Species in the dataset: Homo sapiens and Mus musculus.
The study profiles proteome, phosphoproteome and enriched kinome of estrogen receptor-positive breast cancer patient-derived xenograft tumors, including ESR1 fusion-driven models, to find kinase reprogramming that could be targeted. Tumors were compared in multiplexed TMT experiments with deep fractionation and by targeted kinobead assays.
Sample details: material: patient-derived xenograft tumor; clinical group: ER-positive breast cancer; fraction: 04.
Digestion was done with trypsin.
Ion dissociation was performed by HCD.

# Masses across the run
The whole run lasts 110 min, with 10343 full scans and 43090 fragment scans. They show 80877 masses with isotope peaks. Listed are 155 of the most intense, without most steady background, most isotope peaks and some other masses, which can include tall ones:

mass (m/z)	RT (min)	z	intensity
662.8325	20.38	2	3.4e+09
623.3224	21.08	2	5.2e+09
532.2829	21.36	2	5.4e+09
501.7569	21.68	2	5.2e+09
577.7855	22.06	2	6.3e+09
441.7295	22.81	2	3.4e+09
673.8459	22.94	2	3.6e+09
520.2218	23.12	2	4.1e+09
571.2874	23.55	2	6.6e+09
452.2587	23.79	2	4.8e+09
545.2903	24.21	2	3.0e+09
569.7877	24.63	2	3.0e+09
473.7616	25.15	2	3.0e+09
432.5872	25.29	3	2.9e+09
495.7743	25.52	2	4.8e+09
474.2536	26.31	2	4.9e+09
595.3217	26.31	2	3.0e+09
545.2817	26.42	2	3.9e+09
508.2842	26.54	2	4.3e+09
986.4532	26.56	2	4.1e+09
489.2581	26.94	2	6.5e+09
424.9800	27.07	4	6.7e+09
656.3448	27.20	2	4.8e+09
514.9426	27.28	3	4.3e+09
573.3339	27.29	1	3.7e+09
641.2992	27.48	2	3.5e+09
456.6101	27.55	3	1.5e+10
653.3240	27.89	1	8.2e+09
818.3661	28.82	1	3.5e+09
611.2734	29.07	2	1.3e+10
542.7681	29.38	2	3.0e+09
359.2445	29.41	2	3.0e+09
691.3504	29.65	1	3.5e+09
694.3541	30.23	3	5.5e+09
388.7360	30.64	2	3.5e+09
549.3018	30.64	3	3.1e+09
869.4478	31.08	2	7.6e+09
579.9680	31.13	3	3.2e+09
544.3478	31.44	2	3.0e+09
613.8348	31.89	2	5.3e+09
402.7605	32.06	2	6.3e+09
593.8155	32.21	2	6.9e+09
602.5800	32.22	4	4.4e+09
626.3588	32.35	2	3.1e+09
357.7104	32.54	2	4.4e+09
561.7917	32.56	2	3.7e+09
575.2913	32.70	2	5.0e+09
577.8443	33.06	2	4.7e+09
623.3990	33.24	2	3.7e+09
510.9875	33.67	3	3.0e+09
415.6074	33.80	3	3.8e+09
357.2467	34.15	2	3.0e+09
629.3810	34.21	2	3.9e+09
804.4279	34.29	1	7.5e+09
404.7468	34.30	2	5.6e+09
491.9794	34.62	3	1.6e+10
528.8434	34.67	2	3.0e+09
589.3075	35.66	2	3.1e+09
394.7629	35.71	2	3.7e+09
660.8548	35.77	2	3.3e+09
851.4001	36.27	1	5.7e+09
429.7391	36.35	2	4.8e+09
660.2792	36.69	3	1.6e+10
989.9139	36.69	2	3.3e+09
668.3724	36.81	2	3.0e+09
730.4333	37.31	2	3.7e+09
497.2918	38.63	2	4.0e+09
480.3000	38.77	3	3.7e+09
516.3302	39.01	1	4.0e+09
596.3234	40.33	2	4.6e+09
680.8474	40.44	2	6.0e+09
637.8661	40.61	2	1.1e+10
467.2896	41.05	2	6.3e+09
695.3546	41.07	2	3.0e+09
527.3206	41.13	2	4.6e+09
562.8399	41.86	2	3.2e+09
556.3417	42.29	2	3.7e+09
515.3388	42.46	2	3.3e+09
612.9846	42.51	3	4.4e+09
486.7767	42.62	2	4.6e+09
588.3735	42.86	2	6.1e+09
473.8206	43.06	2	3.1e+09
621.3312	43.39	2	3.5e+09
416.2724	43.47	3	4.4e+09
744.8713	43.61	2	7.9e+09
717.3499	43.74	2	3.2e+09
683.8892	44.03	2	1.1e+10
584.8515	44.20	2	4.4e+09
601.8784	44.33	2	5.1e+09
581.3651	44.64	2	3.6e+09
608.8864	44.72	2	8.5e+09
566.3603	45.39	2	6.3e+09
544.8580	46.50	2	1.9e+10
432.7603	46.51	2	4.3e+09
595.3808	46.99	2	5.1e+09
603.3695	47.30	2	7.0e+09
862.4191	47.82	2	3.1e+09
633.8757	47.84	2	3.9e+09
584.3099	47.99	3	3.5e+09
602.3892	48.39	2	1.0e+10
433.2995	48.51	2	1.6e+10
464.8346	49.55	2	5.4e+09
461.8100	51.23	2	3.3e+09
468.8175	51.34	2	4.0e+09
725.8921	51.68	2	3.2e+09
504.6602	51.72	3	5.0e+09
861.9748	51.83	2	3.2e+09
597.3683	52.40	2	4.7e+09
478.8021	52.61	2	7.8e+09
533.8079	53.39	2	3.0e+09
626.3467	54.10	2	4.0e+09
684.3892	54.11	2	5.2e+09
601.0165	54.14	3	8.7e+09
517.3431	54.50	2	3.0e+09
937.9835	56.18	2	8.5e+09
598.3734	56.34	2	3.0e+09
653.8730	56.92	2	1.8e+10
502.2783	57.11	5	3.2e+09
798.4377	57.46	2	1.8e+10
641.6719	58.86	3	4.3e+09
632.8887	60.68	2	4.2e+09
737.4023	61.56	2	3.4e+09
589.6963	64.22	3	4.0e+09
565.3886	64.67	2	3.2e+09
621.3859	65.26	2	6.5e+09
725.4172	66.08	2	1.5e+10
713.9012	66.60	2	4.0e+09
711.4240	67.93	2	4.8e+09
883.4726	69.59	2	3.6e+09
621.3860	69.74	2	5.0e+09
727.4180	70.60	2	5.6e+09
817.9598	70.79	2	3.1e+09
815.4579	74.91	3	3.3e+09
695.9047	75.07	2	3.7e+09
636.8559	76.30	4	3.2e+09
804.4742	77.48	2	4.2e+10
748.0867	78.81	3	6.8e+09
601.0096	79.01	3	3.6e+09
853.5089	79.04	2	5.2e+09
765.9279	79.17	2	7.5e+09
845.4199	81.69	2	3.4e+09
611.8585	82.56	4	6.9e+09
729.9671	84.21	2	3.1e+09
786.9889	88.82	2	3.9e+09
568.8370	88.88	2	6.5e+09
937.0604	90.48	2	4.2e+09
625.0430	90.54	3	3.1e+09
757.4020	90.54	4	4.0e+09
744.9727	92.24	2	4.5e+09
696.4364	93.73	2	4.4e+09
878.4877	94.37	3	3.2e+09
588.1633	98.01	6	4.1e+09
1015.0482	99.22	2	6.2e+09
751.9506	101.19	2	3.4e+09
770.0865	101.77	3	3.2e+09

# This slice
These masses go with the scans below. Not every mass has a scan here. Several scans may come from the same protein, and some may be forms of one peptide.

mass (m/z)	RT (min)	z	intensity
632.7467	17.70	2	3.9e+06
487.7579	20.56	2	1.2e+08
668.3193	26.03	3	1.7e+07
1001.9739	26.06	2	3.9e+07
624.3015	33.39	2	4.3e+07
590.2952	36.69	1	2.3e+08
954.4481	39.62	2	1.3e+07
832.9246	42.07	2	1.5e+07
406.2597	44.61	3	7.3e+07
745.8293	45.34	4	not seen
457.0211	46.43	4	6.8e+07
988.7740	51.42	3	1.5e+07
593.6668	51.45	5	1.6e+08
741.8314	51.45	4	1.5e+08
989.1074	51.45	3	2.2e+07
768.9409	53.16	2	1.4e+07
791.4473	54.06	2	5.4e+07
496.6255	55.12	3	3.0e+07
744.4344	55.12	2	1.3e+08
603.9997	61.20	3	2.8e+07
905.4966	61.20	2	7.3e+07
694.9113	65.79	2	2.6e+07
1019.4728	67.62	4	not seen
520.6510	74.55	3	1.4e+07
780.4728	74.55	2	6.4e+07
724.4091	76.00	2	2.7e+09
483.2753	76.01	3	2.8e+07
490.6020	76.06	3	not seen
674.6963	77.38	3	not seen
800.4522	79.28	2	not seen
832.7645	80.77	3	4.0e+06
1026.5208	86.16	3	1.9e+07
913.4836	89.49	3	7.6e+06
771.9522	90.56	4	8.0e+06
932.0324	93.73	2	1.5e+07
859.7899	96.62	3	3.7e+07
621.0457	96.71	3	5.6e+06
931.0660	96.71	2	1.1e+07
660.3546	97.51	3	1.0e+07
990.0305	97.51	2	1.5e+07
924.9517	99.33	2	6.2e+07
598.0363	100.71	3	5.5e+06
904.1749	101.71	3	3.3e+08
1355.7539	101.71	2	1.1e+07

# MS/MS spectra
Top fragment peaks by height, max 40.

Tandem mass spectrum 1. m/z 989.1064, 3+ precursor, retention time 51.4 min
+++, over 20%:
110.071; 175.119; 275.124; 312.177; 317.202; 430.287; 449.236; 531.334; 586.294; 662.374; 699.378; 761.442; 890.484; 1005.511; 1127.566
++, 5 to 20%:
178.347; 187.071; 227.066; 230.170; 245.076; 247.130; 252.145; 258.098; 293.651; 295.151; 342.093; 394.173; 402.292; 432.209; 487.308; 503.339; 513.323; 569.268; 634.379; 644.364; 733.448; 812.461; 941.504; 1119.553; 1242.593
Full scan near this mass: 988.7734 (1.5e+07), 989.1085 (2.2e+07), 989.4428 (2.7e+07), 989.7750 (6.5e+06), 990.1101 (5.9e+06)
Putative peptide: (tmt)-SLTMVEDNEDDDEDGEELLHHHR via the M+1 peak, 99%
Assignments: 662.37 (b4), 531.33 (b3), 449.24 (y3), 175.12 (y1), 761.44 (b5), 312.18 (y2), 586.29 (y4), 275.12 (HH internal), 110.07 (Imm-H), 1005.51 (b7), 430.29 (b2), 890.48 (b6), 317.20 (b1), 699.38 (y5), 1127.57 (y9), 230.17 (whole tag), 513.32 (b3-H2O), 644.36 (b4-H2O), 634.38 (a4), 295.15 (y2-NH3), 812.46 (y6), 432.21 (y3-NH3), 733.45 (a5), 187.07 (GE internal), 402.29 (a2), 941.50 (y7), 245.08 (ED internal), 227.07 (ED-H2O internal), 247.13 (HH-CO internal), 503.34 (a3), 1119.55 (b8), 1242.59 (y10), 293.65 (y4^2), 569.27 (y4-NH3)

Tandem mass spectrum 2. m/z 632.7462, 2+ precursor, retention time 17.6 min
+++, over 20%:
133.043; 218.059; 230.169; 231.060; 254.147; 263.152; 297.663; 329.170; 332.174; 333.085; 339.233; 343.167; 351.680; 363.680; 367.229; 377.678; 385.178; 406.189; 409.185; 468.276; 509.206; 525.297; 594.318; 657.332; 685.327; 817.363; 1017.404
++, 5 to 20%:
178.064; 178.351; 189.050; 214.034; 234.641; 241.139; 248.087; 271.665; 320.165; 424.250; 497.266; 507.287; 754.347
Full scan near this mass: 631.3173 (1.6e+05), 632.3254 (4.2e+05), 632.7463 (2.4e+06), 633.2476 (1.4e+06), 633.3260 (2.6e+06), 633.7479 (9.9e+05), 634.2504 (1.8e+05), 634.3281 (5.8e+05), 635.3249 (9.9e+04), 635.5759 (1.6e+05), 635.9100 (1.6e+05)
Putative peptide: (tmt)-HTGC(cam)C(cam)GDND, 98%
Assignments: 525.30 (b3), 367.23 (b1), 685.33 (b4), 133.04 (Imm-C(cam)), 657.33 (a4), 230.17 (whole tag), 468.28 (b2), 343.17 (b4^2), 333.09 (C(cam)GD internal), 509.21 (b7^2), 231.06 (y2-NH3), 339.23 (a1), 1017.40 (b7), 248.09 (y2), 507.29 (b3-H2O)

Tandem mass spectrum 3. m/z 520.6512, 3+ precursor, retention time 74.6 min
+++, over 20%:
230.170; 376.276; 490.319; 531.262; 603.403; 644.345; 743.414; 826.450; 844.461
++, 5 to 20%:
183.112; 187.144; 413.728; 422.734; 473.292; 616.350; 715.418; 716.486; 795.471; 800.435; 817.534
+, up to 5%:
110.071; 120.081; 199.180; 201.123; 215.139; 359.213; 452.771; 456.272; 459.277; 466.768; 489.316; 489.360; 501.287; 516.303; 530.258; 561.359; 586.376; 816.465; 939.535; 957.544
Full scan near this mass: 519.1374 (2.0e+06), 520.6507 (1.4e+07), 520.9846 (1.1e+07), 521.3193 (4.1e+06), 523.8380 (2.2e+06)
Putative peptide: (tmt)-EGDIVTLINK(tmt), 99%
Assignments: 531.26 (b3), 490.32 (y2), 644.35 (b4), 826.45 (b6-H2O), 603.40 (y3), 743.41 (b5), 376.28 (y1), 230.17 (whole tag), 844.46 (b6), 187.14 (TL-CO internal), 473.29 (y2-NH3), 716.49 (y4), 817.53 (y5), 183.11 (VT-H2O internal), 616.35 (a4), 715.42 (a5), 957.54 (b7), 939.54 (b7-H2O), 215.14 (TL internal), 816.47 (a6), 359.21 (b1), 586.38 (y3-NH3), 201.12 (VT internal)

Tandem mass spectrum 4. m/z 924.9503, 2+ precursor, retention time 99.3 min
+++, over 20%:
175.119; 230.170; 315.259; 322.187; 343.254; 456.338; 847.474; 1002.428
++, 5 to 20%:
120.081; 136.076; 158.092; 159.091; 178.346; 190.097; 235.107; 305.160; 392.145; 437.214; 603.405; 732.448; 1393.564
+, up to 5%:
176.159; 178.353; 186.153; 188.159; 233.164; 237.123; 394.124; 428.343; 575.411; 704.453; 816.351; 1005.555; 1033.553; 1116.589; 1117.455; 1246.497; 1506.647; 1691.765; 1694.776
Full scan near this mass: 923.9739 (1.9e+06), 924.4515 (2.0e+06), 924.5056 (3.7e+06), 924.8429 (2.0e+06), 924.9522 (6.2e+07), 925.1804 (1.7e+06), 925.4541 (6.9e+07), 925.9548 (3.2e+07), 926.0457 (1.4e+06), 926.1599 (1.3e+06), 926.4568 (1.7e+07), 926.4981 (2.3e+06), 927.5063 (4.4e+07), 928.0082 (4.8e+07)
Putative peptide: (tmt)-LLFEDWTYDDFR, 99%
Assignments: 322.19 (y2), 230.17 (whole tag), 343.25 (b1), 847.47 (b5), 315.26 (a1), 1002.43 (y7), 175.12 (y1), 456.34 (b2), 437.21 (y3), 120.08 (Imm-F), 305.16 (y2-NH3), 603.41 (b3), 158.09 (y1-NH3), 732.45 (b4), 159.09 (Imm-W), 136.08 (Imm-Y), 392.15 (FED internal), 1393.56 (y10), 1117.46 (y8), 1506.65 (y11), 428.34 (a2), 1005.56 (a6), 1033.55 (b6), 575.41 (a3), 704.45 (a4), 394.12 (YDD internal), 816.35 (y6), 1116.59 (b7-H2O), 1246.50 (y9)

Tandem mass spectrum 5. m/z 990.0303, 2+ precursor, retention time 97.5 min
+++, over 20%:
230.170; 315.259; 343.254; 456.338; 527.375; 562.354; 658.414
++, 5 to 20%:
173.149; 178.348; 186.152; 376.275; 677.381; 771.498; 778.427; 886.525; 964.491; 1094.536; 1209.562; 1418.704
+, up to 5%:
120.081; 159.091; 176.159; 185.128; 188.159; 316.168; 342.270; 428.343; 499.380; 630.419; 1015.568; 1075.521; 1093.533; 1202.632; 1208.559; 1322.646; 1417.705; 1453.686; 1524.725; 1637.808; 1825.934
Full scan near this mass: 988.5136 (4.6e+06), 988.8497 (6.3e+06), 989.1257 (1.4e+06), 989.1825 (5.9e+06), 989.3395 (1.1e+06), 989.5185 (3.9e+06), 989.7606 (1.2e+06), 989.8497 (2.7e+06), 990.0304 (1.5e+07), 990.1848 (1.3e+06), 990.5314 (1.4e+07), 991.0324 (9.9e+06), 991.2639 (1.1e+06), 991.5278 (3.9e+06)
Putative peptide: (tmt)-ILAMIDEGETDWK(tmt), 99%
Assignments: 230.17 (whole tag), 562.35 (y2), 343.25 (b1), 527.38 (b3), 456.34 (b2), 315.26 (a1), 658.41 (b4), 376.28 (y1), 886.53 (b6), 778.43 (y4), 964.49 (y6), 771.50 (b5), 677.38 (y3), 1094.54 (y7 iso1), 428.34 (a2), 1093.53 (y7), 630.42 (a4), 1208.56 (y8), 499.38 (a3), 1015.57 (b7), 1075.52 (y7-H2O), 185.13 (LA internal), 1417.71 (b11), 159.09 (Imm-W), 316.17 (LAM internal)

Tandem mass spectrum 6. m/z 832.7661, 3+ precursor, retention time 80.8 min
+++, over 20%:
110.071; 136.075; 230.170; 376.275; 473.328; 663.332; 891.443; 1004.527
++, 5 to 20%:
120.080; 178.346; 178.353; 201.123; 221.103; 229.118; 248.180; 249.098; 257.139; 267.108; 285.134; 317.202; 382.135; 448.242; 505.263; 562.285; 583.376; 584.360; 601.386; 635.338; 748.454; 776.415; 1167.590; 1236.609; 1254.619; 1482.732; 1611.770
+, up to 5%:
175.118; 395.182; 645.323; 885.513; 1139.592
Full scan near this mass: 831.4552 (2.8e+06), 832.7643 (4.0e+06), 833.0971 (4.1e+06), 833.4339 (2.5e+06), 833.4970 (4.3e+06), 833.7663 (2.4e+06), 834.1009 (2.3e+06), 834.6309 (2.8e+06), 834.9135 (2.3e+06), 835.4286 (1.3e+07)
Putative peptide: (tmt)-SMGGTLDLYSIDEHFQPK(tmt), 99%
Assignments: 891.44 (b7), 473.33 (y2), 230.17 (whole tag), 110.07 (Imm-H), 1004.53 (b8), 376.28 (y1), 663.33 (b5), 136.08 (Imm-Y), 584.36 (y3-NH3), 748.45 (y4), 1167.59 (b9), 317.20 (b1), 1236.61 (b10-H2O), 267.11 (EH internal), 1482.73 (b12), 583.38 (y3-H2O), 776.42 (b6), 601.39 (y3), 285.13 (HF internal), 562.29 (b4), 249.10 (EH-H2O internal), 448.24 (b2), 1254.62 (b10), 635.34 (a5), 229.12 (LD internal), 120.08 (Imm-F), 201.12 (SI internal), 257.14 (HF-CO internal), 1611.77 (b13), 382.14 (DEH internal), 505.26 (b3), 645.32 (b5-H2O), 885.51 (y5), 1139.59 (a9)

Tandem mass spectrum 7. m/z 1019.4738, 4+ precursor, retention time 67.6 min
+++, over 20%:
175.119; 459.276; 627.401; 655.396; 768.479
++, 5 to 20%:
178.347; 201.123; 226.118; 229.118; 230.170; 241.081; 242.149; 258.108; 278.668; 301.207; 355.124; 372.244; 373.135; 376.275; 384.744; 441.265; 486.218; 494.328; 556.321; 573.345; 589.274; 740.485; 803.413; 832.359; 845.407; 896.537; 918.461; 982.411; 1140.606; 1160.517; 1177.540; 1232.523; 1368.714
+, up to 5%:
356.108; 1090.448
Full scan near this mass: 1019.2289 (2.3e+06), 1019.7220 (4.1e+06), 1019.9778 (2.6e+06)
Putative peptide: (tmt)-AASPVLQEDIDIEGVQSEGQDNGAEDSGDTEDELRR via the M+1 peak, 90%
Assignments: 655.40 (b5), 768.48 (b6), 459.28 (b3), 627.40 (a5), 175.12 (y1), 1140.61 (b9), 230.17 (whole tag), 573.35 (y4), 896.54 (b7), 372.24 (b2), 242.15 (LQ internal), 832.36 (y15^2), 201.12 (DI-CO internal), 441.27 (b3-H2O), 589.27 (y10^2), 918.46 (y7), 1177.54 (y10), 301.21 (b1), 373.14 (QED internal), 1368.71 (b11), 740.49 (a6), 1232.52 (y23^2), 355.12 (QED-H2O internal), 1160.52 (y10-NH3), 258.11 (QE internal), 486.22 (LQED internal), 229.12 (DI internal), 982.41 (y18^2), 1090.45 (y20^2)

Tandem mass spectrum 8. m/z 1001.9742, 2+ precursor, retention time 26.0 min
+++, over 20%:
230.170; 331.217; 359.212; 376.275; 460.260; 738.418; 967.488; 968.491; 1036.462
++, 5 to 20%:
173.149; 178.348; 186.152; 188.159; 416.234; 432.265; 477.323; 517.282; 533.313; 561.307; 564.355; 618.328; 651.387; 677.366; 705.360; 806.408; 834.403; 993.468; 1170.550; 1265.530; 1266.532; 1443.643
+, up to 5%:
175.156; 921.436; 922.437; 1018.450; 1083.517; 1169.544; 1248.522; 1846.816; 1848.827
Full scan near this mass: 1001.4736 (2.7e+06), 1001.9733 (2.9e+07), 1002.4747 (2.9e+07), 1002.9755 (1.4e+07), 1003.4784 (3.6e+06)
Putative peptide: (tmt)-ETTGSESDGGDSSSTK(tmt), 99%
Assignments: 230.17 (whole tag), 359.21 (b1), 738.42 (y5), 331.22 (a1), 376.28 (y1), 460.26 (b2), 1036.46 (b8), 968.49 (y8 iso1), 967.49 (y8), 1266.53 (b11 iso1), 477.32 (y2), 564.36 (y3), 834.40 (b6), 618.33 (b4), 705.36 (b5), 561.31 (b3), 432.27 (a2), 1265.53 (b11), 806.41 (a6), 651.39 (y4), 677.37 (a5), 1170.55 (y10 iso1), 533.31 (a3), 993.47 (prec-NH3^2), 1169.54 (y10), 1018.45 (b8-H2O), 922.44 (b7 iso1), 921.44 (b7)

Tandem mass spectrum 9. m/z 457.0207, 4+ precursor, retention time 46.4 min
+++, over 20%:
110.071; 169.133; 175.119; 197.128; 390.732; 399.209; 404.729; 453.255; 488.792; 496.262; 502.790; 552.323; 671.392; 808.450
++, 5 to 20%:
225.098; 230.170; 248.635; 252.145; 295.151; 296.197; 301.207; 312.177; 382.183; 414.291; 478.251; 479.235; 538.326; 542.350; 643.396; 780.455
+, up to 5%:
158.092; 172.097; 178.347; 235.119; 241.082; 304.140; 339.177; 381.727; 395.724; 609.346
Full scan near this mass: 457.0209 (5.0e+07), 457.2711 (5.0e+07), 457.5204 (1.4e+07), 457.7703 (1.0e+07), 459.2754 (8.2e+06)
Putative peptide: (tmt)-AIQEHPVVLLPSHR, 99%
Assignments: 404.73 (b5^2), 496.26 (y4), 671.39 (b4), 502.79 (b7^2), 808.45 (b5), 110.07 (Imm-H), 399.21 (y3), 175.12 (y1), 453.26 (b6^2), 169.13 (PV-CO internal), 197.13 (PV internal), 552.32 (b8^2), 542.35 (b3), 248.64 (y4^2), 780.46 (a5), 414.29 (b2), 643.40 (a4), 312.18 (y2), 296.20 (PVV internal), 225.10 (SH internal), 478.25 (y4-H2O), 479.24 (y4-NH3), 295.15 (y2-NH3), 230.17 (whole tag), 301.21 (b1), 382.18 (y3-NH3), 158.09 (y1-NH3), 235.12 (HP internal), 609.35 (y5), 395.72 (b5-H2O^2)

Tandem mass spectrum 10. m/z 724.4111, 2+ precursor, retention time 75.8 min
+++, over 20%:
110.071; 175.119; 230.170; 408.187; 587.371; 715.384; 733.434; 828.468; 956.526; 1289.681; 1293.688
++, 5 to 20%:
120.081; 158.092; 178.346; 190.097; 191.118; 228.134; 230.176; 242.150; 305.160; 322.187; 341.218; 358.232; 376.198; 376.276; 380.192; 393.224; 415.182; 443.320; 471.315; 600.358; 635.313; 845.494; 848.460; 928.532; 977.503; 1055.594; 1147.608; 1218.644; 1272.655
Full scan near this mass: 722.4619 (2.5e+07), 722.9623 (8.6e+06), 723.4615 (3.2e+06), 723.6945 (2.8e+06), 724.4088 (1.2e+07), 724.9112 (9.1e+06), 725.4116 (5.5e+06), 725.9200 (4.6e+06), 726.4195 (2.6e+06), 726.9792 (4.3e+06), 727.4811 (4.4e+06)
Putative peptide: (tmt)-AGLEDLQVAFR, 90%
Assignments: 715.38 (b5), 733.43 (y6), 230.17 (whole tag), 175.12 (y1), 956.53 (b7), 828.47 (b6), 1147.61 (y10), 848.46 (y7), 120.08 (Imm-F), 600.36 (b4), 471.32 (b3), 305.16 (y2-NH3), 242.15 (LQ internal), 158.09 (y1-NH3), 928.53 (a7), 358.23 (b2), 228.13 (QV internal), 393.22 (y3), 1055.59 (b8), 376.20 (y3-NH3), 977.50 (y8), 443.32 (a3), 322.19 (y2), 415.18 (GLED internal), 341.22 (LQV internal)

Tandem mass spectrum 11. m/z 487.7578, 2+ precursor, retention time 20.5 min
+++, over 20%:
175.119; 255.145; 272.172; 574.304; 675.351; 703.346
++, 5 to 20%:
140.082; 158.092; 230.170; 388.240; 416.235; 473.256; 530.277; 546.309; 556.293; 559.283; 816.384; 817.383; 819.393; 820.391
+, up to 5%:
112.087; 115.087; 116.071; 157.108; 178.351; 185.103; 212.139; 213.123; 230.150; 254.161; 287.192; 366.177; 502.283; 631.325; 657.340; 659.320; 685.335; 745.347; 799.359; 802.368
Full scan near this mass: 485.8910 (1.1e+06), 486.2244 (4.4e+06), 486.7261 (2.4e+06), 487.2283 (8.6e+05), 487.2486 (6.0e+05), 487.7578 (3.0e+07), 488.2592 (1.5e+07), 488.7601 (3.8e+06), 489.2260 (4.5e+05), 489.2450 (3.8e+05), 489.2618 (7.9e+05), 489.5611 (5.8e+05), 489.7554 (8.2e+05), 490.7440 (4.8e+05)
Putative peptide: (tmt)-GEGTEPR, 99%
Assignments: 272.17 (y2), 703.35 (b5), 675.35 (a5), 175.12 (y1), 255.15 (y2-NH3), 574.30 (b4), 546.31 (a4), 473.26 (b3), 230.17 (whole tag), 416.24 (b2), 559.28 (y5), 158.09 (y1-NH3), 556.29 (b4-H2O), 388.24 (a2), 287.19 (b1), 254.16 (y2-H2O), 685.34 (b5-H2O), 112.09 (Imm-R-NH3), 157.11 (y1-H2O)

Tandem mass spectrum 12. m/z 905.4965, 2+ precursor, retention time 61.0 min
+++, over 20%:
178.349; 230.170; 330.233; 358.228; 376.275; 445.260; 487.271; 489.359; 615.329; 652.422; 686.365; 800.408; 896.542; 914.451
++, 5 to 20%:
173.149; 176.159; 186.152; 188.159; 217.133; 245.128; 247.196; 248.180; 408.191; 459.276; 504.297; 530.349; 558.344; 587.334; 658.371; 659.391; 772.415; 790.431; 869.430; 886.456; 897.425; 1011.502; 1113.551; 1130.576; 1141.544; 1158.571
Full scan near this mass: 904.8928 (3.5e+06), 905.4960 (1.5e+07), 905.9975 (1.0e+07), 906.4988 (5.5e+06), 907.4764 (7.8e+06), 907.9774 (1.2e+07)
Putative peptide: (tmt)-QEQANNPFYIK(tmt), 99%
Assignments: 230.17 (whole tag), 914.45 (b6), 358.23 (b1), 376.28 (y1), 615.33 (b3), 896.54 (y5), 487.27 (b2), 330.23 (a1), 800.41 (b5), 652.42 (y3), 489.36 (y2), 686.37 (b4), 459.28 (a2), 897.43 (b6-NH3), 587.33 (a3), 408.19 (PFY internal), 886.46 (a6), 1158.57 (b8), 245.13 (PF internal), 658.37 (a4), 772.42 (a5), 217.13 (PF-CO internal), 1130.58 (a8), 1141.54 (b8-NH3), 1011.50 (b7)

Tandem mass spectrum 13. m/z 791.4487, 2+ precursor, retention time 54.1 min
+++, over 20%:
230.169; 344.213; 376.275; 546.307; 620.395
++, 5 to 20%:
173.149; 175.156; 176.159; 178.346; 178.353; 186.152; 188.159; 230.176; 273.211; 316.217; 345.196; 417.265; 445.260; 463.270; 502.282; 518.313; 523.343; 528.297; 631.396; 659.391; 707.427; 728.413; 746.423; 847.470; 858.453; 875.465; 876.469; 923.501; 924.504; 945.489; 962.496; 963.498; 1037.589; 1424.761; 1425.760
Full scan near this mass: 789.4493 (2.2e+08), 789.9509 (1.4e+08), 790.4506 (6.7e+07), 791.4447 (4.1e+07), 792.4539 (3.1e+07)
Putative peptide: (tmt)-NTTLSESPFK(tmt), 99%
Assignments: 230.17 (whole tag), 620.40 (y3), 376.28 (y1), 546.31 (b3), 344.21 (b1), 445.26 (b2), 707.43 (y4), 659.39 (b4), 417.27 (a2), 875.47 (b6), 746.42 (b5), 316.22 (a1), 923.50 (y6), 847.47 (a6), 962.50 (b7), 518.31 (a3), 631.40 (a4), 528.30 (b3-H2O), 728.41 (b5-H2O), 523.34 (y2)

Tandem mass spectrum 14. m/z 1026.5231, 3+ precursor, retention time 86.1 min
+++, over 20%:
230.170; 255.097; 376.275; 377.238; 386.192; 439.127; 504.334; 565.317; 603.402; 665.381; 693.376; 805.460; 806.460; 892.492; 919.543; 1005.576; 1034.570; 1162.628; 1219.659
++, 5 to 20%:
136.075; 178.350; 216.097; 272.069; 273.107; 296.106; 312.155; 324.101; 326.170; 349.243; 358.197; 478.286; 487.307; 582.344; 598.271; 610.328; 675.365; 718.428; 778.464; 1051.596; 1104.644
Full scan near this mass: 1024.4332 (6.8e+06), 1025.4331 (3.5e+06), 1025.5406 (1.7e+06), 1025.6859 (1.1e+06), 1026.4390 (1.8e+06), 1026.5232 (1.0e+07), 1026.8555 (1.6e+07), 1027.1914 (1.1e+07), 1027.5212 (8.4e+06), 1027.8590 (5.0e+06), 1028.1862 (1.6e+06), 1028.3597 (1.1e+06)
Putative peptide: (tmt)-FTSQLLDQGTSQC(cam)YDVLSSDVQK(tmt), 99%
Assignments: 806.46 (b5), 693.38 (b4), 1034.57 (b7), 230.17 (whole tag), 892.49 (y6), 919.54 (b6), 376.28 (y1), 504.33 (y2), 603.40 (y3), 1005.58 (y7), 805.46 (y5), 439.13 (C(cam)YD internal), 377.24 (b1), 1162.63 (b8), 1219.66 (b9), 665.38 (a4), 565.32 (b3), 778.46 (a5), 478.29 (b2), 718.43 (y4), 296.11 (C(cam)Y-CO internal), 675.37 (b4-H2O), 216.10 (SQ internal), 487.31 (y2-NH3), 349.24 (a1), 1104.64 (y8), 136.08 (Imm-Y), 324.10 (C(cam)Y internal)

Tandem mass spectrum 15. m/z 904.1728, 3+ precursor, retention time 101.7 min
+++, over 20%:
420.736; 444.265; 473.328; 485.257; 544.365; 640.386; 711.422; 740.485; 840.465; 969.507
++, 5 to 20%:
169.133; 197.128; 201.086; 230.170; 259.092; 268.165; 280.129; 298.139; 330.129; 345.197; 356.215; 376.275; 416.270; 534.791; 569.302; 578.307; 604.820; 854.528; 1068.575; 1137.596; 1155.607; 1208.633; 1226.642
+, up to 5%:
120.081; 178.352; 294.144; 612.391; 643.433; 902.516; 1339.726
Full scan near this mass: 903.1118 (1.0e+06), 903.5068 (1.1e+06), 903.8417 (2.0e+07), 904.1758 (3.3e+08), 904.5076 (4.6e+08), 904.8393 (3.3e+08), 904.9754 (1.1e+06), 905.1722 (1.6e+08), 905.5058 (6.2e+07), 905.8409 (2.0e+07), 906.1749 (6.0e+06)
Putative peptide: (tmt)-DVPVAEEVSALFAGELNPVAPK(tmt), 99%
Assignments: 473.33 (y2), 640.39 (b4), 969.51 (b7), 840.47 (b6), 711.42 (b5), 544.37 (y3), 740.49 (y5), 444.27 (b2), 376.28 (y1), 230.17 (whole tag), 201.09 (AE internal), 1068.58 (b8), 345.20 (b1), 169.13 (VP-CO internal), 197.13 (VP internal), 259.09 (EE internal), 1137.60 (b9-H2O), 1226.64 (b10), 1208.63 (b10-H2O), 1155.61 (b9), 330.13 (AEE internal), 854.53 (y6), 268.17 (PVA internal), 416.27 (a2), 1339.73 (b11), 120.08 (Imm-F), 643.43 (y4), 612.39 (a4)

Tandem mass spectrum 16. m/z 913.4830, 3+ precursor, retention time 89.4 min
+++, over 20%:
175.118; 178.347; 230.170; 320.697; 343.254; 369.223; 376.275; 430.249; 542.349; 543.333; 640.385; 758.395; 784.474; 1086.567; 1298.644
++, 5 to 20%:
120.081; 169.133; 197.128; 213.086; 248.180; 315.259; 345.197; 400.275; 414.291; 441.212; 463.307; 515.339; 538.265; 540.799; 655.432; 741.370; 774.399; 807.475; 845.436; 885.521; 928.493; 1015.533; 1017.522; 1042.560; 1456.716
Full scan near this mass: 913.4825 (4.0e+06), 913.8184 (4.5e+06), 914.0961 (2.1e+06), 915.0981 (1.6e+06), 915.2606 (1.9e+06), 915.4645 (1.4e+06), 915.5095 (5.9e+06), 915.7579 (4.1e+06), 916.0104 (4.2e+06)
Putative peptide: (tmt)-AELPPPYTAIASPDASGIPVINC(cam)R, 90%
Assignments: 543.33 (b3), 230.17 (whole tag), 758.40 (y6), 175.12 (y1), 640.39 (b4), 1298.64 (y12), 430.25 (b2), 1086.57 (y10), 1015.53 (y9), 928.49 (y8), 741.37 (y6-NH3), 515.34 (a3), 1456.72 (y14)

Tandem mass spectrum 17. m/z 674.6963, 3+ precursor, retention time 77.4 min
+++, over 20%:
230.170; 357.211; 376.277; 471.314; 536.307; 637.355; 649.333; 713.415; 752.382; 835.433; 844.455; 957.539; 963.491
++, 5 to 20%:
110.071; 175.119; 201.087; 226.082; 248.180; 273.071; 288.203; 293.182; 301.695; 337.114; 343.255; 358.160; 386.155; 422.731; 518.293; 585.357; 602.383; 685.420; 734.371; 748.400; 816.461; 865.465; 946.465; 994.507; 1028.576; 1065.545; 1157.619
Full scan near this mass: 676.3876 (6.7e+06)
Putative peptide: (tmt)-LQNQMLAELDTC(cam)K(tmt), 99%
Assignments: 713.42 (b4), 844.46 (b5), 752.38 (y4), 637.36 (y3), 230.17 (whole tag), 536.31 (y2), 376.28 (y1), 471.31 (b2), 957.54 (b6), 585.36 (b3), 865.47 (y5), 685.42 (a4), 343.26 (b1), 1028.58 (b7), 1157.62 (b8), 816.46 (a5), 201.09 (AE internal), 734.37 (y4-H2O), 994.51 (y6), 1065.55 (y7), 358.16 (ELD internal), 518.29 (y2-H2O)

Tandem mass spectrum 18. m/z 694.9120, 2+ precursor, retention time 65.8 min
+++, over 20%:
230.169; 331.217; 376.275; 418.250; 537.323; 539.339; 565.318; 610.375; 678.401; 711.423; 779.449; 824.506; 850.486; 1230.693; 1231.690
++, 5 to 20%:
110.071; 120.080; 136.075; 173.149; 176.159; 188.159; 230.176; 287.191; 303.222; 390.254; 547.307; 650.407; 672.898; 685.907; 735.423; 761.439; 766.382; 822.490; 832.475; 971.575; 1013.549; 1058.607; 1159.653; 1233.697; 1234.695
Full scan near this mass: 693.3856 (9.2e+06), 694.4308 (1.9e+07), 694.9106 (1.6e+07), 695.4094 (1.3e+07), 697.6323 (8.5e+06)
Putative peptide: (tmt)-TSFLTAYK(tmt), 99%
Assignments: 230.17 (whole tag), 565.32 (b3), 376.28 (y1), 711.42 (y4), 678.40 (b4), 539.34 (y2), 779.45 (b5), 610.38 (y3), 418.25 (b2), 850.49 (b6), 537.32 (a3), 331.22 (b1), 824.51 (y5), 1058.61 (y7), 303.22 (a1), 971.58 (y6), 120.08 (Imm-F), 832.48 (b6-H2O), 1013.55 (b7), 650.41 (a4), 761.44 (b5-H2O), 685.91 (prec-H2O^2), 390.25 (a2), 136.08 (Imm-Y), 547.31 (b3-H2O), 822.49 (a6)

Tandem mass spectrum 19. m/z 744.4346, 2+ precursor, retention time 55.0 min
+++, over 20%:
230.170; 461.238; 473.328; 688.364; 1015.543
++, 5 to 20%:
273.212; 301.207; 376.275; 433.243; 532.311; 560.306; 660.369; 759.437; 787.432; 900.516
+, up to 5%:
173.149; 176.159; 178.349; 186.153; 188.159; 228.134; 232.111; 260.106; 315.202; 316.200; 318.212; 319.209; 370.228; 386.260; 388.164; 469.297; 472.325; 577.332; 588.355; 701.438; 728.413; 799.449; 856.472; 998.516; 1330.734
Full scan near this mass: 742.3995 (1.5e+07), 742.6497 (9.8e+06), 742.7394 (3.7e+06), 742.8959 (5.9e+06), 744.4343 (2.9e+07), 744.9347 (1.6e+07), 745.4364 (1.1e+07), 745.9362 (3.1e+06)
Putative peptide: (tmt)-AC(cam)VQVLDPK(tmt), 99%
Assignments: 473.33 (y2), 230.17 (whole tag), 688.36 (b4), 1015.54 (b7), 461.24 (b2), 787.43 (b5), 560.31 (b3), 376.28 (y1), 301.21 (b1), 532.31 (a3), 433.24 (a2), 660.37 (a4), 273.21 (a1), 900.52 (b6), 759.44 (a5), 388.16 (C(cam)VQ internal), 588.36 (y3), 232.11 (C(cam)V-CO internal), 701.44 (y4), 228.13 (VQ internal), 998.52 (b7-NH3), 260.11 (C(cam)V internal)

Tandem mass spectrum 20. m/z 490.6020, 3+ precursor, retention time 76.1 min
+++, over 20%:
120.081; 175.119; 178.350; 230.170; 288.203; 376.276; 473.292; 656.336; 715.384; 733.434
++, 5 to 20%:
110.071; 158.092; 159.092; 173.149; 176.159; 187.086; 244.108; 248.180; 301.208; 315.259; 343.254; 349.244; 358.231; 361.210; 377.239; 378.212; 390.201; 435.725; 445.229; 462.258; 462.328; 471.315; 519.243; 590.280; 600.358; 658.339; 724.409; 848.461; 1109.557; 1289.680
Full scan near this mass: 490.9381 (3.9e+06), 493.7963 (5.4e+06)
Relative to scan 10, this peptide measures about 21.98 Da heavier. Shared peaks include scan 10's b2, b3, b4, y1 and y6.
Putative peptide: (tmt)-AGLEDLQVAFR with a sodium ion in place of a proton (+21.982 Da) (unlocalised), 90%
Assignments: 230.17 (whole tag), 175.12 (y1), 733.43 (y6), 120.08 (Imm-F), 600.36 (b4), 471.32 (b3), 158.09 (y1-NH3), 435.73 (y7^2), 301.21 (b1), 358.23 (b2)

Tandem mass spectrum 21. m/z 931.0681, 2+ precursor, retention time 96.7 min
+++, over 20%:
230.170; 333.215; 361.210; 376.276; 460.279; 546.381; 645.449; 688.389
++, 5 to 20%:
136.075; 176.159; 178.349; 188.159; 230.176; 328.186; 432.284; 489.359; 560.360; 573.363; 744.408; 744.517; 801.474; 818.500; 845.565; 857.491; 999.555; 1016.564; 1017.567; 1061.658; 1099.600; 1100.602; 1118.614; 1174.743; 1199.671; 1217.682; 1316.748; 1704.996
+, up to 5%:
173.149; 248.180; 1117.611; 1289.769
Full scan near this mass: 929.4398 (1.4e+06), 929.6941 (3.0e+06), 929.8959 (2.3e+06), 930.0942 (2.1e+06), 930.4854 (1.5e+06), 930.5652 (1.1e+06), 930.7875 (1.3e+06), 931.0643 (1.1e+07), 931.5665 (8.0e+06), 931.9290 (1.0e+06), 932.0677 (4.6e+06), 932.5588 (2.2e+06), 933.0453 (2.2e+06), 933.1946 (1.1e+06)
Putative peptide: (tmt)-MVLDLQSTVVGLK(tmt), 90%
Assignments: 230.17 (whole tag), 688.39 (b4), 361.21 (b1), 460.28 (b2), 376.28 (y1), 546.38 (y3), 333.22 (a1), 645.45 (y4), 573.36 (b3), 801.47 (b5), 432.28 (a2), 489.36 (y2), 1099.60 (b8-H2O), 744.52 (y5), 1016.56 (b7), 845.57 (y6), 328.19 (VLD internal), 1117.61 (b8)

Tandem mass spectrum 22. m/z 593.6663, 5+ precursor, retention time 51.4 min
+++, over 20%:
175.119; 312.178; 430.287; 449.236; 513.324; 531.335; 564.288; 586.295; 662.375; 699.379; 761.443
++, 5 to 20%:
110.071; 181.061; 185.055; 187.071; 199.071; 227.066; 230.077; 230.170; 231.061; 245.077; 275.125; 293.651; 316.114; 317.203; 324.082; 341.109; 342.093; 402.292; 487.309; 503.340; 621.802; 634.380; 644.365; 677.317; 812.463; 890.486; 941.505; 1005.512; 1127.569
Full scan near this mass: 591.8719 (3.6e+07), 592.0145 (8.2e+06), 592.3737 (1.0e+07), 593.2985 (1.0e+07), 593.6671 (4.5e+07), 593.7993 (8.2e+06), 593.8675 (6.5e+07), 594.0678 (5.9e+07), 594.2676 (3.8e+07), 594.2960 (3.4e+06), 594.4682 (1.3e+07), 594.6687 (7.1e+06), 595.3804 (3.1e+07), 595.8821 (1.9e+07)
Putative peptide: (tmt)-SLTMVEDNEDDDEDGEELLHHHR, 99%
Assignments: 531.34 (b3), 662.38 (b4), 586.30 (y4), 449.24 (y3), 175.12 (y1), 312.18 (y2), 513.32 (b3-H2O), 430.29 (b2), 699.38 (y5), 761.44 (b5), 564.29 (y9^2), 227.07 (ED-H2O internal), 644.37 (b4-H2O), 317.20 (b1), 812.46 (y6), 634.38 (a4), 621.80 (y10^2), 110.07 (Imm-H), 245.08 (ED internal), 275.13 (HH internal), 187.07 (GE internal), 941.51 (y7), 293.65 (y4^2), 503.34 (a3), 231.06 (DD internal), 402.29 (a2), 1005.51 (b7), 316.11 (GEE internal), 890.49 (b6), 230.17 (whole tag), 230.08 (DN internal), 1127.57 (y9), 677.32 (y11-H2O^2)

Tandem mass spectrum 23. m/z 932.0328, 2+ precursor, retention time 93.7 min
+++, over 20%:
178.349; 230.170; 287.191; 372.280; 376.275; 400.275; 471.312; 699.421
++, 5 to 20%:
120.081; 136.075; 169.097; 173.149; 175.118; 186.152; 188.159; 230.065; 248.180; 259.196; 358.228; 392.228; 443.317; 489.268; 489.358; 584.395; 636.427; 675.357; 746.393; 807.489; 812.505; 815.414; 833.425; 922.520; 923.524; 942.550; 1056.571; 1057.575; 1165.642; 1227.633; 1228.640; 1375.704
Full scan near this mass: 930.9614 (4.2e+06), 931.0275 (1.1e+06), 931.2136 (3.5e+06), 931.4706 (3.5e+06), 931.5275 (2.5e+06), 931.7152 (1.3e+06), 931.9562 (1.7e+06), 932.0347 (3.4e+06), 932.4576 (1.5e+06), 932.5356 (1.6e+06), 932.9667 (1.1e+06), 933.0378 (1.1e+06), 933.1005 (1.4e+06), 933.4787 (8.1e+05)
Putative peptide: (tmt)-GLALDLEDGNFLK(tmt), 99%
Assignments: 230.17 (whole tag), 699.42 (b5), 376.28 (y1), 471.31 (b3), 287.19 (b1), 400.28 (b2), 372.28 (a2), 807.49 (y5), 489.36 (y2), 1057.58 (b8 iso1), 120.08 (Imm-F), 1056.57 (b8), 1228.64 (b10 iso1), 584.40 (b4), 923.52 (prec-NH3^2), 443.32 (a3), 812.51 (b6), 1227.63 (b10), 259.20 (a1), 636.43 (y3), 922.52 (y6)

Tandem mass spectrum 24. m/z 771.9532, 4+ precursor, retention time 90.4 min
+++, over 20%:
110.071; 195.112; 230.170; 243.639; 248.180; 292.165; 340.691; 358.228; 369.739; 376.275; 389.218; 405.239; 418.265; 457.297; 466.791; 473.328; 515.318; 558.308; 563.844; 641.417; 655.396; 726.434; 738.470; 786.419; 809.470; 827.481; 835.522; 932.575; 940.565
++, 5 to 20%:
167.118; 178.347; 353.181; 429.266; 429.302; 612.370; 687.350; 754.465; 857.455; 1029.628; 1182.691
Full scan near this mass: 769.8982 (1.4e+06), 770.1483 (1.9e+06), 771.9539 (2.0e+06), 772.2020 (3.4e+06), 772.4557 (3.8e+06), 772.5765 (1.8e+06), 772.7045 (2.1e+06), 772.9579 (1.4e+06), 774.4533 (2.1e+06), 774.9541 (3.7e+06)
Putative peptide: (tmt)-GAVPTATIIEPPPPPPPPPPPPPPAPK(tmt), 99%
Assignments: 292.17 (PPP internal), 457.30 (b3), 473.33 (y2), 738.47 (y5), 835.52 (y6), 827.48 (b7), 389.22 (PPPP internal), 809.47 (b7-H2O), 466.79 (y7^2), 418.27 (y6^2), 515.32 (y8^2), 369.74 (y5^2), 641.42 (y4), 563.84 (y9^2), 230.17 (whole tag), 195.11 (PP internal), 358.23 (b2), 932.58 (y7), 726.43 (b6), 940.57 (b8), 376.28 (y1), 655.40 (b5), 612.37 (y10^2), 429.30 (a3), 1182.69 (b10), 1029.63 (y8), 167.12 (PP-CO internal)

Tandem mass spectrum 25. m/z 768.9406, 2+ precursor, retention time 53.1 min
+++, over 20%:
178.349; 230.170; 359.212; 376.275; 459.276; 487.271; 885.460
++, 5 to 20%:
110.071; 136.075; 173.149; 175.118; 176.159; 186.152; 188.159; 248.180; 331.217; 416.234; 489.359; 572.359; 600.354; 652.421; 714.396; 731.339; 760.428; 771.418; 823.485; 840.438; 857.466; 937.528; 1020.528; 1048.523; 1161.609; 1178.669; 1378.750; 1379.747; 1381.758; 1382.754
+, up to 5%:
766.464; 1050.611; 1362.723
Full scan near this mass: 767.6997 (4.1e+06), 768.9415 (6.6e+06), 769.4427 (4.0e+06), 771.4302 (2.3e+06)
Putative peptide: (tmt)-EGALNGNYLK(tmt), 99%
Assignments: 230.17 (whole tag), 376.28 (y1), 487.27 (b3), 885.46 (b7), 459.28 (a3), 359.21 (b1), 416.23 (b2), 600.35 (b4), 331.22 (a1), 489.36 (y2), 714.40 (b5), 1020.53 (a8), 1048.52 (b8), 652.42 (y3), 823.49 (y5), 937.53 (y6), 771.42 (b6), 572.36 (a4), 857.47 (a7), 136.08 (Imm-Y), 1178.67 (y9), 1161.61 (b9), 760.43 (prec-NH3^2), 766.46 (y4), 1050.61 (y7)

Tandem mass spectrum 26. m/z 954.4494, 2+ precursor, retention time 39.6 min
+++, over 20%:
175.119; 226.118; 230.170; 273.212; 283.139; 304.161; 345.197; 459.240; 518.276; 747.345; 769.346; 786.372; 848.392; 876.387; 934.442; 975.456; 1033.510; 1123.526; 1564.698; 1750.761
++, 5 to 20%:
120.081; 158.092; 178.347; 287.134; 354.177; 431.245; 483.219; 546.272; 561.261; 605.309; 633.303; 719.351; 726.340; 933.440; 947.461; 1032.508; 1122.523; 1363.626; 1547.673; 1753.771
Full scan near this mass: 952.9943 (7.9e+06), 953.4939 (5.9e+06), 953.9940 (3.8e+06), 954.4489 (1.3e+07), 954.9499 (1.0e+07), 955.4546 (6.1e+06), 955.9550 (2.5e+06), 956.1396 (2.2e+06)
Putative peptide: (tmt)-DNSSNEVFPQGAEER, 99%
Assignments: 876.39 (b6), 175.12 (y1), 230.17 (whole tag), 345.20 (b1), 786.37 (y7), 304.16 (y2), 975.46 (b7), 747.35 (b5), 848.39 (a6), 226.12 (PQ internal), 283.14 (PQG internal), 769.35 (y7-NH3), 459.24 (b2), 518.28 (a3), 1123.53 (b8 iso1), 354.18 (PQGA internal), 633.30 (b4), 1122.52 (b8), 933.44 (y8), 561.26 (y5), 546.27 (b3), 947.46 (a7), 431.25 (a2), 158.09 (y1-NH3), 1032.51 (y9), 605.31 (a4), 483.22 (PQGAE internal), 719.35 (a5), 287.13 (y2-NH3), 120.08 (Imm-F)

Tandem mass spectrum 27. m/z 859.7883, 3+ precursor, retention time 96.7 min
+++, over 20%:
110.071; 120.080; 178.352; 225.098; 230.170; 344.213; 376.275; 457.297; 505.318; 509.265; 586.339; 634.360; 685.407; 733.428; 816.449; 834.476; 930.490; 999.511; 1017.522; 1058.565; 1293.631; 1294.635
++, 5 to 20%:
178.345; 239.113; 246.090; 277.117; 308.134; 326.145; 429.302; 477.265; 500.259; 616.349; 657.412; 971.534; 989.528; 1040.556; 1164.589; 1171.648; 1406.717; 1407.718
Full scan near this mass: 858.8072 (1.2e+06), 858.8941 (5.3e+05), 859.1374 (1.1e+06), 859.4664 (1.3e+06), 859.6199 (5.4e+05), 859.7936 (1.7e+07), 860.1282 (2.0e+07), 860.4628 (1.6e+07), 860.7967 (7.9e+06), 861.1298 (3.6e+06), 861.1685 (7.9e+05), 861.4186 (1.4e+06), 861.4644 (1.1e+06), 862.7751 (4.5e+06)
Putative peptide: (tmt)-NIEVMNSFELLSHTVEEK(tmt), 99%
Assignments: 685.41 (b4), 586.34 (b3), 816.45 (b5), 230.17 (whole tag), 834.48 (y5), 733.43 (y4), 634.36 (y3), 110.07 (Imm-H), 376.28 (y1), 120.08 (Imm-F), 1017.52 (b7), 1294.64 (b9 iso1), 1293.63 (b9), 505.32 (y2), 930.49 (b6), 344.21 (b1), 999.51 (b7-H2O), 225.10 (SH internal), 1058.57 (y7), 457.30 (b2), 971.53 (y6), 429.30 (a2), 1407.72 (b10 iso1), 1406.72 (b10), 1164.59 (b8), 277.12 (FE internal), 239.11 (HT internal), 246.09 (MN internal), 477.27 (y6-H2O^2), 657.41 (a4), 989.53 (a7), 616.35 (y3-H2O), 1171.65 (y8), 308.13 (SHT-H2O internal), 1040.56 (y7-H2O), 326.15 (SHT internal)

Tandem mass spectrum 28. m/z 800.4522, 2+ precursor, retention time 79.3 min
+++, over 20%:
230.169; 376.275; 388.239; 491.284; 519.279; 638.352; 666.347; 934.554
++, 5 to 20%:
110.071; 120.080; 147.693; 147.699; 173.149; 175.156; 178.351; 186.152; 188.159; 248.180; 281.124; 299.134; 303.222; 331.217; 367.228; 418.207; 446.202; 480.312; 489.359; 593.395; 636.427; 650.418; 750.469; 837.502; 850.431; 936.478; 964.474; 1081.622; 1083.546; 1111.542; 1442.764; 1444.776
Putative peptide: (tmt)-TGMFPSNFIK(tmt), 99%
Assignments: 230.17 (whole tag), 519.28 (b3), 376.28 (y1), 666.35 (b4), 388.24 (b2), 638.35 (a4), 934.55 (y6), 491.28 (a3), 964.47 (b7), 489.36 (y2), 120.08 (Imm-F), 446.20 (FPSN internal), 303.22 (a1), 636.43 (y3), 331.22 (b1), 1111.54 (b8), 299.13 (PSN internal), 1081.62 (y7), 837.50 (y5), 1083.55 (a8), 750.47 (y4), 936.48 (a7), 281.12 (PSN-H2O internal), 850.43 (b6)

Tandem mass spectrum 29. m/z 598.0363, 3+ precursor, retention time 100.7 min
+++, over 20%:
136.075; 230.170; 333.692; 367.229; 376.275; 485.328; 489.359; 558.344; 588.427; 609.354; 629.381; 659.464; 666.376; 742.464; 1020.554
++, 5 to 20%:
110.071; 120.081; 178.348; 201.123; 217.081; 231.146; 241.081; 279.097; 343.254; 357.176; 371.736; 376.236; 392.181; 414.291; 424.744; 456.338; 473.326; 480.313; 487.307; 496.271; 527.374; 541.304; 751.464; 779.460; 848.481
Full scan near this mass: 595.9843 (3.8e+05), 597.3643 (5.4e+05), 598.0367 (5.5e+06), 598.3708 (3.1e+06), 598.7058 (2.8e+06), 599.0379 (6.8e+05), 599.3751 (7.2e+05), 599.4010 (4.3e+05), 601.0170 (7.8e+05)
Putative peptide: (tmt)-GSLAALYDLAVLK(tmt), 99%
Assignments: 629.38 (b5), 1020.55 (b8), 376.28 (y1), 489.36 (y2), 742.46 (b6), 230.17 (whole tag), 136.08 (Imm-Y), 558.34 (b4), 588.43 (y3), 659.46 (y4), 279.10 (YD internal), 392.18 (LYD internal), 487.31 (b3), 201.12 (SL internal)

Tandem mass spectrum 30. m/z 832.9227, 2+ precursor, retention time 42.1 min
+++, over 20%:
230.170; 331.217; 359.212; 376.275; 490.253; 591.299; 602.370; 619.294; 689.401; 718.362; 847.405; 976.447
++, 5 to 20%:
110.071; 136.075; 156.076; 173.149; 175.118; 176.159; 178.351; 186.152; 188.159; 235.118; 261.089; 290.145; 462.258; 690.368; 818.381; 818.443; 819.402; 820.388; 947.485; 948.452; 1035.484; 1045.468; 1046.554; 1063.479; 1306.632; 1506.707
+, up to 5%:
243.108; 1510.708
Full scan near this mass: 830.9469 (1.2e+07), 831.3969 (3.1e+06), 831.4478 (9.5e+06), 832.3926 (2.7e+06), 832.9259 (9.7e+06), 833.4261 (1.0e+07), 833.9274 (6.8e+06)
Putative peptide: (tmt)-EMEVEESPEK(tmt), 99%
Assignments: 230.17 (whole tag), 619.29 (b3), 602.37 (y3), 359.21 (b1), 847.41 (b5), 376.28 (y1), 976.45 (b6), 591.30 (a3), 718.36 (b4), 331.22 (a1), 490.25 (b2), 689.40 (y4), 1063.48 (b7), 818.44 (y5), 947.49 (y6), 690.37 (a4), 948.45 (a6), 462.26 (a2), 261.09 (ME internal), 1035.48 (a7), 1045.47 (b7-H2O), 1046.55 (y7), 1306.63 (y9)

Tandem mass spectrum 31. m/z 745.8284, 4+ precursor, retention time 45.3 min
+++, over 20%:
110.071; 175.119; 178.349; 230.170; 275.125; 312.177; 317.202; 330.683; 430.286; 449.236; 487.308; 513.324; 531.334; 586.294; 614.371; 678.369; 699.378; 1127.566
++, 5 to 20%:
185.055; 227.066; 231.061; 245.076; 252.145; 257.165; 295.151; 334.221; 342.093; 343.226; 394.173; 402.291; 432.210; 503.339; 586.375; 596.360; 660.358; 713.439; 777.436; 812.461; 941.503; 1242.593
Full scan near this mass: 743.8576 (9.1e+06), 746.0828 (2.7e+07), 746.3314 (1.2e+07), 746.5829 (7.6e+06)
Compared with scan 22, this peptide measures about 15.99 Da heavier. Shared peaks include that scan's y1, y2, y3, y4, y5, y6, y7 and y9. Shifted by that mass: that scan's b4 to 678.37, b5 to 777.44.
Putative peptide: (tmt)-SLTM(ox)VEDNEDDDEDGEELLHHHR, 99%
Assignments: 513.32 (b3-H2O), 678.37 (b4), 531.33 (b3), 175.12 (y1), 449.24 (y3), 586.29 (y4), 312.18 (y2), 430.29 (b2), 614.37 (b4-CH4SO), 699.38 (y5), 230.17 (whole tag), 275.13 (HH internal), 317.20 (b1), 1127.57 (y9), 110.07 (Imm-H), 812.46 (y6), 777.44 (b5), 941.50 (y7), 245.08 (ED internal), 227.07 (ED-H2O internal), 432.21 (y3-NH3), 295.15 (y2-NH3), 402.29 (a2), 660.36 (b4-H2O), 503.34 (a3), 713.44 (b5-CH4SO), 1242.59 (y10), 231.06 (DD internal)

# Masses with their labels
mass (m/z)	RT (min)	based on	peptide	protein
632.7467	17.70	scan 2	(tmt)-HTGC(cam)C(cam)GDND	PPA1
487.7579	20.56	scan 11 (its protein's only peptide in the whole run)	(tmt)-GEGTEPR	XRCC1 (rests on one peptide)
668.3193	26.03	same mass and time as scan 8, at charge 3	(tmt)-ETTGSESDGGDSSSTK(tmt)	SH3KBP1
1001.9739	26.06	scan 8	(tmt)-ETTGSESDGGDSSSTK(tmt)	SH3KBP1
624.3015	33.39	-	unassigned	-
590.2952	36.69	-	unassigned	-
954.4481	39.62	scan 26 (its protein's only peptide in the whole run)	(tmt)-DNSSNEVFPQGAEER	VEZT (rests on one peptide)
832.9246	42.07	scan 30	(tmt)-EMEVEESPEK(tmt)	FNBP4
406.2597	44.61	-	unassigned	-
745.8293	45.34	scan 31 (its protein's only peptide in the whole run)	(tmt)-SLTM(ox)VEDNEDDDEDGEELLHHHR	Lmna (rests on one peptide)
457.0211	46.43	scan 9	(tmt)-AIQEHPVVLLPSHR	GNPAT
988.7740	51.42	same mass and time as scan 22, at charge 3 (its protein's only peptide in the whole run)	(tmt)-SLTMVEDNEDDDEDGEELLHHHR	Lmna (rests on one peptide)
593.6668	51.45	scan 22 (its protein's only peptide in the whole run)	(tmt)-SLTMVEDNEDDDEDGEELLHHHR	Lmna (rests on one peptide)
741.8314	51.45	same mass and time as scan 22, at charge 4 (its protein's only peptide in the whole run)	(tmt)-SLTMVEDNEDDDEDGEELLHHHR	Lmna (rests on one peptide)
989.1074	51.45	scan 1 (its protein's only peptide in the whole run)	(tmt)-SLTMVEDNEDDDEDGEELLHHHR via the M+1 peak	Lmna (rests on one peptide)
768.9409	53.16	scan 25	(tmt)-EGALNGNYLK(tmt)	FNBP4
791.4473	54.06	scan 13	(tmt)-NTTLSESPFK(tmt)	PPA1
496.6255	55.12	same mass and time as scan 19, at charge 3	(tmt)-AC(cam)VQVLDPK(tmt)	CHID1
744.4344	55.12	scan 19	(tmt)-AC(cam)VQVLDPK(tmt)	CHID1
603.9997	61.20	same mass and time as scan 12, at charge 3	(tmt)-QEQANNPFYIK(tmt)	AP3D1
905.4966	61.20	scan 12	(tmt)-QEQANNPFYIK(tmt)	AP3D1
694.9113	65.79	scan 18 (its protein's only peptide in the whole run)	(tmt)-TSFLTAYK(tmt)	Dock2 (rests on one peptide)
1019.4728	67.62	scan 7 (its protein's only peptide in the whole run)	(tmt)-AASPVLQEDIDIEGVQSEGQDNGAEDSGDTEDELRR via the M+1 peak	XRCC1 (rests on one peptide)
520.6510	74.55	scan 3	(tmt)-EGDIVTLINK(tmt)	SH3KBP1
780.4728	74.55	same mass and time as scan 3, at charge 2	(tmt)-EGDIVTLINK(tmt)	SH3KBP1
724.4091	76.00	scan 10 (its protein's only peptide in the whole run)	(tmt)-AGLEDLQVAFR	CALML5 of Homo sapiens, a contaminant (rests on one peptide)
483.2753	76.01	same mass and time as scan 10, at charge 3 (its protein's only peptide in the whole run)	(tmt)-AGLEDLQVAFR	CALML5 of Homo sapiens, a contaminant (rests on one peptide)
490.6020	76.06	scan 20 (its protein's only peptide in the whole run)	(tmt)-AGLEDLQVAFR plus a sodium ion in place of a proton (+21.982 Da), site not determined	CALML5 of Homo sapiens, a contaminant (rests on one peptide)
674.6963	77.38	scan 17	(tmt)-LQNQMLAELDTC(cam)K(tmt)	Emilin2
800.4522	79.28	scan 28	(tmt)-TGMFPSNFIK(tmt)	SH3KBP1
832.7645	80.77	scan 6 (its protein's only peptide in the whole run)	(tmt)-SMGGTLDLYSIDEHFQPK(tmt)	OGFOD1 (rests on one peptide)
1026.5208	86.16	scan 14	(tmt)-FTSQLLDQGTSQC(cam)YDVLSSDVQK(tmt)	GNPAT
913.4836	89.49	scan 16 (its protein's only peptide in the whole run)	(tmt)-AELPPPYTAIASPDASGIPVINC(cam)R	PIP4P2 (rests on one peptide)
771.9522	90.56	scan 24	(tmt)-GAVPTATIIEPPPPPPPPPPPPPPAPK(tmt)	FNBP4
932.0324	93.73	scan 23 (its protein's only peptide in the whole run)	(tmt)-GLALDLEDGNFLK(tmt)	NT5DC1 (rests on one peptide)
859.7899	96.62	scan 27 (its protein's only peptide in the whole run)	(tmt)-NIEVMNSFELLSHTVEEK(tmt)	COPS6 (rests on one peptide)
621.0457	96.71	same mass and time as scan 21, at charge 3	(tmt)-MVLDLQSTVVGLK(tmt)	Emilin2
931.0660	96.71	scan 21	(tmt)-MVLDLQSTVVGLK(tmt)	Emilin2
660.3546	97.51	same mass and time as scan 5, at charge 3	(tmt)-ILAMIDEGETDWK(tmt)	PPA1
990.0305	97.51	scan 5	(tmt)-ILAMIDEGETDWK(tmt)	PPA1
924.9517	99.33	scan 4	(tmt)-LLFEDWTYDDFR	CHID1
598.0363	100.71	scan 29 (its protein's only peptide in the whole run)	(tmt)-GSLAALYDLAVLK(tmt)	NFRKB (rests on one peptide)
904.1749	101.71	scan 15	(tmt)-DVPVAEEVSALFAGELNPVAPK(tmt)	AP3D1
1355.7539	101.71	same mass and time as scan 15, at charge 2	(tmt)-DVPVAEEVSALFAGELNPVAPK(tmt)	AP3D1

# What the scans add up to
- Scans 2, 5 and 13: 3 peptides of Inorganic pyrophosphatase (PPA1, Q15181, Homo sapiens). These scans cover residues 110-118, 143-155 and 244-253 of its 289 residues.
- Scans 3, 8 and 28: 3 peptides of SH3 domain-containing kinase-binding protein 1 (SH3KBP1, Q96B97, Homo sapiens). These scans cover residues 144-153, 177-192 and 290-299 of its 665 residues.
- Scans 4 and 19: 2 peptides of Chitinase domain-containing protein 1 (CHID1, Q9BWS9, Homo sapiens). These scans cover residues 150-161 and 280-288 of its 393 residues.
- Scans 7 and 11: 2 peptides of DNA repair protein XRCC1 (XRCC1, P18887, Homo sapiens). These scans cover residues 301-307 and 459-494 of its 633 residues.
- Scans 9 and 14: 2 peptides of Dihydroxyacetone phosphate acyltransferase (GNPAT, O15228, Homo sapiens). These scans cover residues 150-163 and 607-629 of its 680 residues.
- Scans 12 and 15: 2 peptides of AP-3 complex subunit delta-1 (AP3D1, O14617, Homo sapiens). These scans cover residues 589-610 and 674-684 of its 1153 residues.
- Scans 17 and 21: 2 peptides of EMILIN-2 (Emilin2, Q8K482, Mus musculus). These scans cover residues 200-212 and 676-688 of its 1074 residues.
- Scans 24, 25 and 30: 3 peptides of Formin-binding protein 4 (FNBP4, Q8N3X1, Homo sapiens). These scans cover residues 502-511, 570-579 and 895-921 of its 1017 residues.